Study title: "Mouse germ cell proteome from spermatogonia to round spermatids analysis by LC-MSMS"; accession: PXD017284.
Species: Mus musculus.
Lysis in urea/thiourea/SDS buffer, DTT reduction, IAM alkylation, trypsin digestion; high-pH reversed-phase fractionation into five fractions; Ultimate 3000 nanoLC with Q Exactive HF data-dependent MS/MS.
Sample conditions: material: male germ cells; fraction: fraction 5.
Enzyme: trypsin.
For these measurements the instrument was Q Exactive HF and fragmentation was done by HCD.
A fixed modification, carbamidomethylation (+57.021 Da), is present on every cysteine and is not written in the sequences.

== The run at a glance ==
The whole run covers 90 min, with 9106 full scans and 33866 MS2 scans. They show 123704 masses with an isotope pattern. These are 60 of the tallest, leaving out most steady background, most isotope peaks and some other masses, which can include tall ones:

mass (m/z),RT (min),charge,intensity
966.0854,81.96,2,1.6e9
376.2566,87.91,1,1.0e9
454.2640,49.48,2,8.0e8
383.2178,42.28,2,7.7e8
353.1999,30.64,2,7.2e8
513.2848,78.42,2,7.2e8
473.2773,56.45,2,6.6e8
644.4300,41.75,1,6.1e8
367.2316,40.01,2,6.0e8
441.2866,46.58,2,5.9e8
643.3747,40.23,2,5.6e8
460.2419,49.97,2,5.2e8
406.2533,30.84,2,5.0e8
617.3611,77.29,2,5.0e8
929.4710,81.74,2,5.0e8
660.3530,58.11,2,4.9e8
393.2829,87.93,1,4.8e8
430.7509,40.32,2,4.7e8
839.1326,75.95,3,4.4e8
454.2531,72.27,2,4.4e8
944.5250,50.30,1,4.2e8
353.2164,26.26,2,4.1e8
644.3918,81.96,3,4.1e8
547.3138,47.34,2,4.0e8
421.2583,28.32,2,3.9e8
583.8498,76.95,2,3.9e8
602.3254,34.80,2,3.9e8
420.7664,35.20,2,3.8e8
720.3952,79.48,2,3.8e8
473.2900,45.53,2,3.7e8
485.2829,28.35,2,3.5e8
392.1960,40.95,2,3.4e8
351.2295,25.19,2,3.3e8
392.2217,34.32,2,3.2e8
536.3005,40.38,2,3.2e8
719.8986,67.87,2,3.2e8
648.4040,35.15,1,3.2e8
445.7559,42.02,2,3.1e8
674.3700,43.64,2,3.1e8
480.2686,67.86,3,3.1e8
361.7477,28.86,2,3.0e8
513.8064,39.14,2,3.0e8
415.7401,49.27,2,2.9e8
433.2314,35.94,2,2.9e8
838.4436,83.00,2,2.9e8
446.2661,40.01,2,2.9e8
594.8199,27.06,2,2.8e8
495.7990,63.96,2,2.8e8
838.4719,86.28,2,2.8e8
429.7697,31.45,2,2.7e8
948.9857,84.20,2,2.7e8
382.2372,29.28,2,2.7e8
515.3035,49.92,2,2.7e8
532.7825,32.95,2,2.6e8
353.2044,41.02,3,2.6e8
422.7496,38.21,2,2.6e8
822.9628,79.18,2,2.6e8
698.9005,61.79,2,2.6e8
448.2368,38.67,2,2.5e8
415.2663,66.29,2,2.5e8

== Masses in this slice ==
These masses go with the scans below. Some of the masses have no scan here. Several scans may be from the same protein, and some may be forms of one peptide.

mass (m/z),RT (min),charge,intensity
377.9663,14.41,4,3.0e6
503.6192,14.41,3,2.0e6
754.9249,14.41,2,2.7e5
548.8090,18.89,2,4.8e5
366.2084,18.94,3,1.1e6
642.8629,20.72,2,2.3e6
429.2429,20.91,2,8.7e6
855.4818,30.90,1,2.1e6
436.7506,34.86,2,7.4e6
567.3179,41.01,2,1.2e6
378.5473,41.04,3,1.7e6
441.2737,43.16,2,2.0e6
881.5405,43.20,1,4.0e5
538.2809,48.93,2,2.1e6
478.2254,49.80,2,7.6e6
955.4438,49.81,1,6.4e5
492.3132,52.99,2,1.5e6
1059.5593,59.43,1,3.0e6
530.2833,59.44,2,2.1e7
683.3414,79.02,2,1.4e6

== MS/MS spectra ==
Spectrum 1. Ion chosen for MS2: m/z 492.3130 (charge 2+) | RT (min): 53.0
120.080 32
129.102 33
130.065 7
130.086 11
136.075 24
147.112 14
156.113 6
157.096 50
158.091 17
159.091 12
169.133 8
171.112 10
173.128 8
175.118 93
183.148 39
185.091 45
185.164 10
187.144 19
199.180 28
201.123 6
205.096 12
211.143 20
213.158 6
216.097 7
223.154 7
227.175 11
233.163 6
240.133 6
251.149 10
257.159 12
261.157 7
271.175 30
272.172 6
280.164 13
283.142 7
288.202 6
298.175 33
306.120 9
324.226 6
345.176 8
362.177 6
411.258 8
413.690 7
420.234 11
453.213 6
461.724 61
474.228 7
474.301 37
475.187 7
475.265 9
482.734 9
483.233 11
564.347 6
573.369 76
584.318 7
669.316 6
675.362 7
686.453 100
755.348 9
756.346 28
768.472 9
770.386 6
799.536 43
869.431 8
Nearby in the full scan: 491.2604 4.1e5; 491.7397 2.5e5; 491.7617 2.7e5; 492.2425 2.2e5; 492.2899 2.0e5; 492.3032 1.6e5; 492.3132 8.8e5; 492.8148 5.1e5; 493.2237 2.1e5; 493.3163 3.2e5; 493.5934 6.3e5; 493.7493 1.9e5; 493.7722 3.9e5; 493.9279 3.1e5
Rank 1: SPILVTVVR
Estimated confidence: near certain
Runners-up: n/a
From: Protein TASOR 2 (Tasor2, Q5DTT3)
Ions assigned:
| m/z | ion |
|---|---|
| 686.453 | y6 |
| 175.118 | y1 |
| 573.369 | y5 |
| 157.096 | a2 |
| 185.091 | b2 |
| 799.536 | y7 |
| 183.148 | int PI-CO |
| 474.301 | y4 |
| 298.175 | b3 |
| 199.180 | int IL-CO |
| 211.143 | int PI |
| 158.091 | y1-NH3 |
| 280.164 | b3-H2O |
| 257.159 | y2-NH3 |
| 227.175 | int IL |
| 185.164 | int LV-CO |
| 411.258 | b4 |
| 173.128 | int VT-CO |
| 324.226 | int PIL |
| 201.123 | int VT |
| 213.158 | int LV |

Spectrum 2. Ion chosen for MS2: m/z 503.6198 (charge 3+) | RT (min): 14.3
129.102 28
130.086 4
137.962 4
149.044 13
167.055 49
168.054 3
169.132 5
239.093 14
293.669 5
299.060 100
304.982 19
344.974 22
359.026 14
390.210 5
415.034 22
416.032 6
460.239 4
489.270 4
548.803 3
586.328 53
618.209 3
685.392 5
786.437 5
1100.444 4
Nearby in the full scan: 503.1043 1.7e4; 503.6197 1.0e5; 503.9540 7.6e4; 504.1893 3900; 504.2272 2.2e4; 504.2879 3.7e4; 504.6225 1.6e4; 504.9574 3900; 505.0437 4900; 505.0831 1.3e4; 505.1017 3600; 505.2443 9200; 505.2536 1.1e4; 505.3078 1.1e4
Rank 1: KKLESHTVPVQSR
Estimated confidence: near certain
Runners-up: n/a
From: DNA (cytosine-5)-methyltransferase 1 (Dnmt1, P13864)
Ions assigned:
| m/z | ion |
|---|---|
| 586.328 | y5 |
| 129.102 | b2²⁺ |
| 293.669 | y5²⁺ |
| 786.437 | y7 |
| 390.210 | y3 |
| 685.392 | y6 |
| 489.270 | y4 |

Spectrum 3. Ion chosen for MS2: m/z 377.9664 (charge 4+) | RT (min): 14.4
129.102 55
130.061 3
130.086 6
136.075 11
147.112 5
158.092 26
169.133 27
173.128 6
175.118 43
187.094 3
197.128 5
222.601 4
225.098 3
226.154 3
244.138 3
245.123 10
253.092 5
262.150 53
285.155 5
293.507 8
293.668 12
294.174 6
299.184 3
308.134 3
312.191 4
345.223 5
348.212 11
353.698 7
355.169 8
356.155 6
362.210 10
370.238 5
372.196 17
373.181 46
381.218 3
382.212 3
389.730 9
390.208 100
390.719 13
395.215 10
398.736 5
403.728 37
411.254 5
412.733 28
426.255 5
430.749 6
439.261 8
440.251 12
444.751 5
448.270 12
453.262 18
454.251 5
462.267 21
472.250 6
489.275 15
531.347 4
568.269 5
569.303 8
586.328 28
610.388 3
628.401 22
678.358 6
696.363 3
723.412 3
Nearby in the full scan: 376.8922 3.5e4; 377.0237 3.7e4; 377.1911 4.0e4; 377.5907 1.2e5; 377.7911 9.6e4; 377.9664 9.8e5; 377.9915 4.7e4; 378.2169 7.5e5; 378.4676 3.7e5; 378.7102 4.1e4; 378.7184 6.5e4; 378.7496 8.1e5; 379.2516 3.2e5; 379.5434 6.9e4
The same neutral mass as scan 2, at another charge and at about the same time. Shared peaks include that scan's b2²⁺, y3, y4, y5 and y5²⁺.
Rank 1: KKLESHTVPVQSR
Estimated confidence: near certain
Runners-up: n/a
From: DNA (cytosine-5)-methyltransferase 1 (Dnmt1, P13864)
Ions assigned:
| m/z | ion |
|---|---|
| 390.208 | y3 |
| 129.102 | b2²⁺ |
| 262.150 | y2 |
| 373.181 | y3-NH3 |
| 175.118 | y1 |
| 403.728 | b7-H2O²⁺ |
| 586.328 | y5 |
| 412.733 | b7²⁺ |
| 169.133 | int VP-CO |
| 158.092 | y1-NH3 |
| 462.267 | b8²⁺ |
| 453.262 | b8-H2O²⁺ |
| 372.196 | y3-H2O |
| 489.275 | y4 |
| 293.668 | y5²⁺ |
| 362.210 | b6²⁺ |
| 245.123 | y2-NH3 |
| 569.303 | y5-NH3 |
| 353.698 | b6-NH3²⁺ |
| 472.250 | y4-NH3 |
| 285.155 | y5-NH3²⁺ |
| 197.128 | int VP |
| 225.098 | int SH |
| 187.094 | y3-NH3²⁺ |
| 723.412 | b6 |
| 244.138 | y2-H2O |

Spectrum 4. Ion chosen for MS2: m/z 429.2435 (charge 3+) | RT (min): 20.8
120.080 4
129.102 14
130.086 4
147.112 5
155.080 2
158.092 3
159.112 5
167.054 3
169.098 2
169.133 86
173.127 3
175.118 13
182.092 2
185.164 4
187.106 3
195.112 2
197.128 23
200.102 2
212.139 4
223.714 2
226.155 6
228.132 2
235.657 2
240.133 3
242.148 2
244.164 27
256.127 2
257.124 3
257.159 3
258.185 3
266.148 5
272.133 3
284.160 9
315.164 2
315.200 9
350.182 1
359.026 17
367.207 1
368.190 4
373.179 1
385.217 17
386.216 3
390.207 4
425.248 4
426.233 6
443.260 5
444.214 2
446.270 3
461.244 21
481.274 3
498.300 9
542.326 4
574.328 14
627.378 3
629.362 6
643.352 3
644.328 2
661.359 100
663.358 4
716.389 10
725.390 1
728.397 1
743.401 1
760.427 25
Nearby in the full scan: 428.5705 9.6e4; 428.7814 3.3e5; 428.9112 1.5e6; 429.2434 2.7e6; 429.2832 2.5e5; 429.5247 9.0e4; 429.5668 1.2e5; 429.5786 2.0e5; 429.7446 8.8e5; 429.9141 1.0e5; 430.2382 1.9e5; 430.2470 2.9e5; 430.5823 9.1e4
Rank 1: KQQLASSVQAPK via the M+1 peak
Estimated confidence: very likely
Runners-up: n/a
From: RNA-binding protein 28 (Rbm28, Q8CGC6)
Ions assigned:
| m/z | ion |
|---|---|
| 244.164 | y2 |
| 385.217 | b3 |
| 129.102 | y1-H2O |
| 716.389 | y7 |
| 498.300 | b4 |
| 315.200 | y3 |
| 226.155 | y2-H2O |
| 426.233 | y4-NH3 |
| 629.362 | y6 |
| 147.112 | y1 |
| 443.260 | y4 |
| 368.190 | b3-NH3 |
| 130.086 | y1-NH3 |
| 120.080 | b2-H2O²⁺ |
| 425.248 | y4-H2O |
| 542.326 | y5 |
| 257.159 | b2 |
| 481.274 | b4-NH3 |
| 386.216 | y11³⁺ |
| 240.133 | b2-NH3 |
| 315.164 | int SVQ |
| 367.207 | b3-H2O |
| 743.401 | b7 |
| 350.182 | y7-NH3²⁺ |
| 725.390 | b7-H2O |

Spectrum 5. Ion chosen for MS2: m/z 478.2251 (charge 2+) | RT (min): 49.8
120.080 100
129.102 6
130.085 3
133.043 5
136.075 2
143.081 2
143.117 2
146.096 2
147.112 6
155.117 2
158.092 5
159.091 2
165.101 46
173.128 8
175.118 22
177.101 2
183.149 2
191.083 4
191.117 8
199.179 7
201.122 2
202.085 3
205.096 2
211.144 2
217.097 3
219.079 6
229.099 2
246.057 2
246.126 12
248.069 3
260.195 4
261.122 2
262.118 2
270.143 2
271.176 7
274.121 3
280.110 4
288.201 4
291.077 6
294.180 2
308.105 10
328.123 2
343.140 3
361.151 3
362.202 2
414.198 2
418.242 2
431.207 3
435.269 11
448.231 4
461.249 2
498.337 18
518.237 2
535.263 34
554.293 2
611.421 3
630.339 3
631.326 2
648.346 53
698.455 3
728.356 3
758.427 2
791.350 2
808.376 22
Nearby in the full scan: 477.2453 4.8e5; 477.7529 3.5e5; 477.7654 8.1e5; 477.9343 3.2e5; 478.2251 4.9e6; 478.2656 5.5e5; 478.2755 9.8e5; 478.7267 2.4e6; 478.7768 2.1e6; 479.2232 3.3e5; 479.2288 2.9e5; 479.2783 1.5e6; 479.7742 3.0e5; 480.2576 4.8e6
Rank 1: FCLSCIR
Estimated confidence: near certain
Runners-up: n/a
From: DNA (cytosine-5)-methyltransferase 1 (Dnmt1, P13864)
Ions assigned:
| m/z | ion |
|---|---|
| 120.080 | Imm-F |
| 648.346 | y5 |
| 535.263 | y4 |
| 808.376 | y6 |
| 175.118 | y1 |
| 246.126 | int CL-CO |
| 308.105 | b2 |
| 173.128 | int LS-CO |
| 271.176 | y2-NH3 |
| 133.043 | Imm-C(cam) |
| 158.092 | y1-NH3 |
| 448.231 | y3 |
| 280.110 | a2 |
| 288.201 | y2 |
| 361.151 | int CLS |
| 274.121 | int CL |
| 343.140 | int CLS-H2O |
| 248.069 | int SC |
| 431.207 | y3-NH3 |
| 630.339 | y5-H2O |
| 631.326 | y5-NH3 |
| 791.350 | y6-NH3 |
| 518.237 | y4-NH3 |
| 201.122 | int LS |

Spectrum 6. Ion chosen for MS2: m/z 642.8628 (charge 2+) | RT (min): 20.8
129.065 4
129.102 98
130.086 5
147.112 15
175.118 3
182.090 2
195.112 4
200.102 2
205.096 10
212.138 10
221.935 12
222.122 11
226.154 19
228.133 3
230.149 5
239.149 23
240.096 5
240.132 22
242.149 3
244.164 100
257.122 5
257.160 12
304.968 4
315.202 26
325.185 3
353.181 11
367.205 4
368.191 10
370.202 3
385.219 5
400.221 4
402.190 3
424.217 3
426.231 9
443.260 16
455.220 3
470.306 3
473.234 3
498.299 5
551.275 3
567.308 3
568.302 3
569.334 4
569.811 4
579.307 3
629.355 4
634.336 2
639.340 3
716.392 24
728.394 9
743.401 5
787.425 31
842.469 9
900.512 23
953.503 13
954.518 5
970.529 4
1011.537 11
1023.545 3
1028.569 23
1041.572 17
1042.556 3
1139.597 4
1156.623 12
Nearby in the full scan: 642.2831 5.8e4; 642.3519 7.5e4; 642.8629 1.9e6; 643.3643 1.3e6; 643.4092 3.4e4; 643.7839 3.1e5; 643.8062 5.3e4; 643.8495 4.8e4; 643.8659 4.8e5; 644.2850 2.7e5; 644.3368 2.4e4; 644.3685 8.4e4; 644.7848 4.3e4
Rank 1: KQQLASSVQAPK
Estimated confidence: near certain
Runners-up: n/a
From: RNA-binding protein 28 (Rbm28, Q8CGC6)
Ions assigned:
| m/z | ion |
|---|---|
| 244.164 | y2 |
| 129.102 | y1-H2O |
| 787.425 | y8 |
| 315.202 | y3 |
| 716.392 | y7 |
| 239.149 | b2-H2O |
| 1028.569 | y10 |
| 900.512 | y9 |
| 240.132 | b2-NH3 |
| 226.154 | y2-H2O |
| 1041.572 | b10 |
| 443.260 | y4 |
| 147.112 | y1 |
| 953.503 | b9-NH3 |
| 257.160 | b2 |
| 1156.623 | y11 |
| 1011.537 | y10-NH3 |
| 368.191 | b3-NH3 |
| 426.231 | y4-NH3 |
| 842.469 | b8 |
| 743.401 | b7 |
| 498.299 | b4 |
| 130.086 | y1-NH3 |
| 385.219 | b3 |
| 257.122 | int QQ |
| 367.205 | b3-H2O |
| 629.355 | y6 |
| 970.529 | b9 |
| 569.811 | b11²⁺ |
| 1139.597 | y11-NH3 |
| 569.334 | b5 |
| 1023.545 | b10-H2O |
| 242.149 | int QL |
| 228.133 | int VQ |
| 639.340 | b6-NH3 |
| 470.306 | a4 |
| 200.102 | int QA |

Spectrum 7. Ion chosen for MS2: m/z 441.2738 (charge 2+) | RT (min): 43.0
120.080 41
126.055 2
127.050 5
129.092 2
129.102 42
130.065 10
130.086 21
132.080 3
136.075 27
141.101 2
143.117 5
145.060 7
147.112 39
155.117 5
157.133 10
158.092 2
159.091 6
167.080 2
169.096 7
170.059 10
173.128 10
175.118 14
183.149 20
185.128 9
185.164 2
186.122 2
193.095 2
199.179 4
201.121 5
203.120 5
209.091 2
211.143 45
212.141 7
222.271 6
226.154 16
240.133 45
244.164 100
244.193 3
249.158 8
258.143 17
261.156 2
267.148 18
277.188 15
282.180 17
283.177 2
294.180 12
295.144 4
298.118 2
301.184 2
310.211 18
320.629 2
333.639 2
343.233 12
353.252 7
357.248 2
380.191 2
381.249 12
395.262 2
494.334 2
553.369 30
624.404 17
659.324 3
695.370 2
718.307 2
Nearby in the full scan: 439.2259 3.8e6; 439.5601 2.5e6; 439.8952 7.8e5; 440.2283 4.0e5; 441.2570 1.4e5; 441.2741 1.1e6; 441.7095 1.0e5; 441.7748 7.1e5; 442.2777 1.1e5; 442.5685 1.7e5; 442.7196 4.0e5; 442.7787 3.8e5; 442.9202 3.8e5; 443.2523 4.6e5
Rank 1: GSLAPLVPK
Estimated confidence: near certain
Runners-up: n/a
From: Serine/threonine-protein kinase Nek3 (Nek3, Q9R0A5)
Ions assigned:
| m/z | ion |
|---|---|
| 244.164 | y2 |
| 240.133 | b3-H2O |
| 211.143 | int PL |
| 129.102 | y1-H2O |
| 147.112 | y1 |
| 553.369 | y5 |
| 130.086 | y1-NH3 |
| 183.149 | int PL-CO |
| 310.211 | int PLV |
| 282.180 | int LAP |
| 624.404 | y6 |
| 258.143 | b3 |
| 226.154 | y2-H2O |
| 277.188 | y5²⁺ |
| 343.233 | y3 |
| 381.249 | int APLV |
| 173.128 | int SL-CO |
| 157.133 | int LA-CO |
| 185.128 | int LA |
| 145.060 | b2 |
| 169.096 | int AP |
| 201.121 | int SL |
| 127.050 | b2-H2O |
| 395.262 | int LAPL |
| 141.101 | int AP-CO |

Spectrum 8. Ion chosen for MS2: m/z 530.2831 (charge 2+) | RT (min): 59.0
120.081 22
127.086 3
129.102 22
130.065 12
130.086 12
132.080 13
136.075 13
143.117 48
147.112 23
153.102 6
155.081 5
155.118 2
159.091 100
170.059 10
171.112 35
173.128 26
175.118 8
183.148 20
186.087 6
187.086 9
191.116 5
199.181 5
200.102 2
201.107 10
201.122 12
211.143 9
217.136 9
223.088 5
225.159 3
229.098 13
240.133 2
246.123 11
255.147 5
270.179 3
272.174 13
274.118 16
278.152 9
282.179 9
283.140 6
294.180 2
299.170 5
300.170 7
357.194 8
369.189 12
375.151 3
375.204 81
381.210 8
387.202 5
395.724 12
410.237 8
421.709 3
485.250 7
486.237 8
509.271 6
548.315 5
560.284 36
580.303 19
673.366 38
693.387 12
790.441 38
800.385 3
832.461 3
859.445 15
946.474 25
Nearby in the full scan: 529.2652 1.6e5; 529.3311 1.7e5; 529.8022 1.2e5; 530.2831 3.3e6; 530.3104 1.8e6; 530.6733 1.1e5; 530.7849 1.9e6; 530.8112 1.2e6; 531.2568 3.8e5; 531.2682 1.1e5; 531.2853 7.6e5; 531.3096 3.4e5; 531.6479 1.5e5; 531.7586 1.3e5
Rank 1: ISWLGQPMK
Estimated confidence: near certain
Runners-up: n/a
From: DNA (cytosine-5)-methyltransferase 1 (Dnmt1, P13864)
Ions assigned:
| m/z | ion |
|---|---|
| 159.091 | Imm-W |
| 375.204 | y3 |
| 143.117 | int LG-CO |
| 673.366 | y6 |
| 560.284 | y5 |
| 171.112 | int LG |
| 173.128 | a2 |
| 946.474 | y8 |
| 147.112 | y1 |
| 129.102 | y1-H2O |
| 274.118 | int SW |
| 859.445 | y7 |
| 229.098 | int PM |
| 272.174 | int WL-CO |
| 130.086 | y1-NH3 |
| 201.122 | b2 |
| 369.189 | b3-H2O |
| 246.123 | int SW-CO |
| 278.152 | y2 |
| 486.237 | y4-NH3 |
| 357.194 | y3-H2O |
| 485.250 | y4-H2O |
| 300.170 | int WL |
| 186.087 | int GQ |
| 283.140 | int GQP |
| 387.202 | b3 |
| 299.170 | int LGQ |
| 421.709 | y7-NH3²⁺ |

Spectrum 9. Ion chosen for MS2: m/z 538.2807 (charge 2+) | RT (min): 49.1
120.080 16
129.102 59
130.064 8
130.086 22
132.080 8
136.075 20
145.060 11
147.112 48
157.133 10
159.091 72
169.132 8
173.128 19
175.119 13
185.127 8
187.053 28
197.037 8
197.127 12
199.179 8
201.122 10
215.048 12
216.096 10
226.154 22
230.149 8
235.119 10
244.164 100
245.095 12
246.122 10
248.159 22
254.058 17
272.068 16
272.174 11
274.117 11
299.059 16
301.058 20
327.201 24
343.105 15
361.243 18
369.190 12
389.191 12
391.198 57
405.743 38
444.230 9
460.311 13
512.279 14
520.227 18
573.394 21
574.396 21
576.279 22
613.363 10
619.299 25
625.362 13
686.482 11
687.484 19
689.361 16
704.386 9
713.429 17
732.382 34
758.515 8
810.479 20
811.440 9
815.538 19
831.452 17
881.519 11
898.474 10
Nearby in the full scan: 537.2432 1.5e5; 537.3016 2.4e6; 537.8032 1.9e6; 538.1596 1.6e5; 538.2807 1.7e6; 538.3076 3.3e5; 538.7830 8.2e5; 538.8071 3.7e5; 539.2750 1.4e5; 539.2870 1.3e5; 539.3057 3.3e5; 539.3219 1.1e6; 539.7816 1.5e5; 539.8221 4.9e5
Relative to scan 8, this peptide measures about 16.00 Da heavier. The peaks in common include scan 8's b2 and y1. Shifted by that mass: scan 8's y3 to 391.198, y5 to 576.279, y6 to 689.361.
Rank 1: ISWLGQPM[Oxidation]K
Estimated confidence: near certain
Runners-up: n/a
From: DNA (cytosine-5)-methyltransferase 1 (Dnmt1, P13864)
Ions assigned:
| m/z | ion |
|---|---|
| 159.091 | Imm-W |
| 129.102 | y1-H2O |
| 391.198 | y3 |
| 147.112 | y1 |
| 327.201 | y3-CH4SO |
| 130.086 | y1-NH3 |
| 576.279 | y5 |
| 173.128 | a2 |
| 689.361 | y6 |
| 512.279 | y5-CH4SO |
| 625.362 | y6-CH4SO |
| 369.190 | b3-H2O |
| 898.474 | y8-CH4SO |
| 201.122 | b2 |
| 811.440 | y7-CH4SO |
| 230.149 | y2-CH4SO |

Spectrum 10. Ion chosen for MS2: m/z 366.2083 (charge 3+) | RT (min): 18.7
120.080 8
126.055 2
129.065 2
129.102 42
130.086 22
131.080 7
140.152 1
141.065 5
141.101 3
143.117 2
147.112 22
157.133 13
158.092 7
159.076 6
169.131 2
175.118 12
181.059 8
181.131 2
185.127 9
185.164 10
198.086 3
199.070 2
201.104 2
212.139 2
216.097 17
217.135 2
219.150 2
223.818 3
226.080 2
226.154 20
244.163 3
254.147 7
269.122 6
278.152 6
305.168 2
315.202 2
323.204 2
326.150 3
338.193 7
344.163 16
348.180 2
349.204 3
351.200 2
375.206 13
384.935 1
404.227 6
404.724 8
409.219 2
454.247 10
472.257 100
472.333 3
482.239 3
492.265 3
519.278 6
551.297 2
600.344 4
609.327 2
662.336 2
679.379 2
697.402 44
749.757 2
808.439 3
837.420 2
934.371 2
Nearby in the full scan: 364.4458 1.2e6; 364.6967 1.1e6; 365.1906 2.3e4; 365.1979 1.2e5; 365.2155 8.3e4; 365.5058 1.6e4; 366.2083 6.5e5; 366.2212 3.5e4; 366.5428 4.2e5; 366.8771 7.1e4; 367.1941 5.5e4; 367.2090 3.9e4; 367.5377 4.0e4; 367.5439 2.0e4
Rank 1: IASQPKPPMK
Estimated confidence: near certain
Runners-up: n/a
From: Protein TASOR 2 (Tasor2, Q5DTT3)
Ions assigned:
| m/z | ion |
|---|---|
| 472.257 | y4 |
| 697.402 | y6 |
| 129.102 | y1-H2O |
| 130.086 | y1-NH3 |
| 147.112 | y1 |
| 226.154 | int PK |
| 216.097 | int SQ |
| 375.206 | y3 |
| 157.133 | a2 |
| 454.247 | y4-H2O |
| 185.127 | b2 |
| 404.724 | y7-NH3²⁺ |
| 131.080 | int AS-CO |
| 254.147 | b3-H2O |
| 159.076 | int AS |
| 278.152 | y2 |
| 141.065 | int AS-H2O |
| 600.344 | y5 |
| 808.439 | y7-NH3 |
| 492.265 | y9²⁺ |
| 198.086 | int SQ-H2O |
| 349.204 | y6²⁺ |
| 326.150 | int PPM |
| 244.163 | a3 |
| 551.297 | int PKPPM |
| 323.204 | int PKP |

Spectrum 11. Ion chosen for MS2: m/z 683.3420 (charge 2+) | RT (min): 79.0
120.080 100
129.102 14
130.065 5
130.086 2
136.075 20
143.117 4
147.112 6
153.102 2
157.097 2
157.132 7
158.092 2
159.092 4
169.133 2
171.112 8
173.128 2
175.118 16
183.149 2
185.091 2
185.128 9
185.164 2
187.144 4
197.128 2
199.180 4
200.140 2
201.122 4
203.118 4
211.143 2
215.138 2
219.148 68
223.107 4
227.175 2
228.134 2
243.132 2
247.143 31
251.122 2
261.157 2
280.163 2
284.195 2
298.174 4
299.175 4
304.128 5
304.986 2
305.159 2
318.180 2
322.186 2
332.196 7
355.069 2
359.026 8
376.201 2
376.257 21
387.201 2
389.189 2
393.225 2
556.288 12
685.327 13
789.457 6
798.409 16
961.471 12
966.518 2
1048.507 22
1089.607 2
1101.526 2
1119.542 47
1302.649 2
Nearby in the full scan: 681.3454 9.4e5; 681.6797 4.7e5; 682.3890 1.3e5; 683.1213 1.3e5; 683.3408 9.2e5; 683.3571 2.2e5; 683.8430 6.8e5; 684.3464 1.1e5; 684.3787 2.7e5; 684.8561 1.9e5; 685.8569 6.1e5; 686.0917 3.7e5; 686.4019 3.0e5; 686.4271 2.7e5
Rank 1: FVASYLEYAFR
Estimated confidence: near certain
Runners-up: n/a
From: Target of EGR1 protein 1 (Toe1, Q9D2E2)
Ions assigned:
| m/z | ion |
|---|---|
| 120.080 | Imm-F |
| 219.148 | a2 |
| 1119.542 | y9 |
| 247.143 | b2 |
| 1048.507 | y8 |
| 136.075 | Imm-Y |
| 175.118 | y1 |
| 798.409 | y6 |
| 685.327 | y5 |
| 961.471 | y7 |
| 556.288 | y4 |
| 171.112 | int VA |
| 143.117 | int VA-CO |
| 318.180 | b3 |
| 393.225 | y3 |
| 243.132 | int LE |
| 322.186 | y2 |
| 305.159 | y2-NH3 |
| 1101.526 | y9-H2O |
| 387.201 | b4-H2O |
| 215.138 | int LE-CO |
| 158.092 | y1-NH3 |

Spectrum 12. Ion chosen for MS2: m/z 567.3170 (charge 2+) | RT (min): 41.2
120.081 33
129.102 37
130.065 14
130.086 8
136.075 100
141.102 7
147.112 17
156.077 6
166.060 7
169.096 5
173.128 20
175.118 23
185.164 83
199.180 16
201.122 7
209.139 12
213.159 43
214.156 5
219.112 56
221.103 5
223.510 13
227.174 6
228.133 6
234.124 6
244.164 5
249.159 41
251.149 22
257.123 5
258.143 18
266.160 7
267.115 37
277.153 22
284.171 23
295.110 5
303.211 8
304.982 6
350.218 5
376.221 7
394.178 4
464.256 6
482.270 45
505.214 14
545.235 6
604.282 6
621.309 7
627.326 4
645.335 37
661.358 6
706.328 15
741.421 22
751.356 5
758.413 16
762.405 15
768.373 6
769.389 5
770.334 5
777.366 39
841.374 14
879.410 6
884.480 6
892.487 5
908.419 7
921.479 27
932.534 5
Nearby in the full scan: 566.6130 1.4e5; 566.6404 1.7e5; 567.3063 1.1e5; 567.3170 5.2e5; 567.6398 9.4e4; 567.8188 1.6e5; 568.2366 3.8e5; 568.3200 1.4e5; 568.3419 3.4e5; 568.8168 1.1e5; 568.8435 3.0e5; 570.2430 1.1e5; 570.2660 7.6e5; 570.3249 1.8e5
Rank 1: VLYLYPTHK
Estimated confidence: near certain
Runners-up: n/a
From: Zinc finger CCCH-type with G patch domain-containing protein (Zgpat, Q8VDM1)
Ions assigned:
| m/z | ion |
|---|---|
| 136.075 | Imm-Y |
| 185.164 | a2 |
| 482.270 | y4 |
| 213.159 | b2 |
| 645.335 | y5 |
| 129.102 | y1-H2O |
| 921.479 | y7 |
| 284.171 | y2 |
| 147.112 | y1 |
| 758.413 | y6 |
| 130.086 | y1-NH3 |
| 376.221 | b3 |
| 266.160 | y2-H2O |
| 464.256 | y4-H2O |
| 627.326 | y5-H2O |

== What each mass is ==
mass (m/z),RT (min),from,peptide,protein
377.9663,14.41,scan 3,KKLESHTVPVQSR,Dnmt1
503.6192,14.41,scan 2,KKLESHTVPVQSR,Dnmt1
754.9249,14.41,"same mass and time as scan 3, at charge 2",KKLESHTVPVQSR,Dnmt1
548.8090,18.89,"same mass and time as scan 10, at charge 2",IASQPKPPMK,Tasor2
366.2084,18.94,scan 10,IASQPKPPMK,Tasor2
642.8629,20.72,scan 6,KQQLASSVQAPK,Rbm28
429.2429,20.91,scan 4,KQQLASSVQAPK via the M+1 peak,Rbm28
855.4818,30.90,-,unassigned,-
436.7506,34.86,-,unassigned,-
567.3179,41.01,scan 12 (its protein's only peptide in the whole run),VLYLYPTHK,Zgpat (rests on one peptide)
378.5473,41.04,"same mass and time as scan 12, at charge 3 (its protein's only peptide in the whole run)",VLYLYPTHK,Zgpat (rests on one peptide)
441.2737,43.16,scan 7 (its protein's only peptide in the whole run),GSLAPLVPK,Nek3 (rests on one peptide)
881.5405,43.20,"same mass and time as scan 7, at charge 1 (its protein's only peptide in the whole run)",GSLAPLVPK,Nek3 (rests on one peptide)
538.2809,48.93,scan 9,ISWLGQPM[Oxidation]K,Dnmt1
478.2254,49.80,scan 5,FCLSCIR,Dnmt1
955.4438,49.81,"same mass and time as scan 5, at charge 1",FCLSCIR,Dnmt1
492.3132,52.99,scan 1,SPILVTVVR,Tasor2
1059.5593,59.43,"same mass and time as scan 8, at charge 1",ISWLGQPMK,Dnmt1
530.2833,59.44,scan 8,ISWLGQPMK,Dnmt1
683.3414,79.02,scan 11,FVASYLEYAFR,Toe1

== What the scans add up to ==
- Scans 1 and 10: 2 peptides of Protein TASOR 2 (Tasor2, Q5DTT3). These scans cover residues 445-454 and 1990-1998 of its 2382 residues.
- Scans 2, 3, 5, 8 and 9: 3 peptides of DNA (cytosine-5)-methyltransferase 1 (Dnmt1, P13864). These scans cover residues 327-339, 734-742 and 896-902 of its 1620 residues.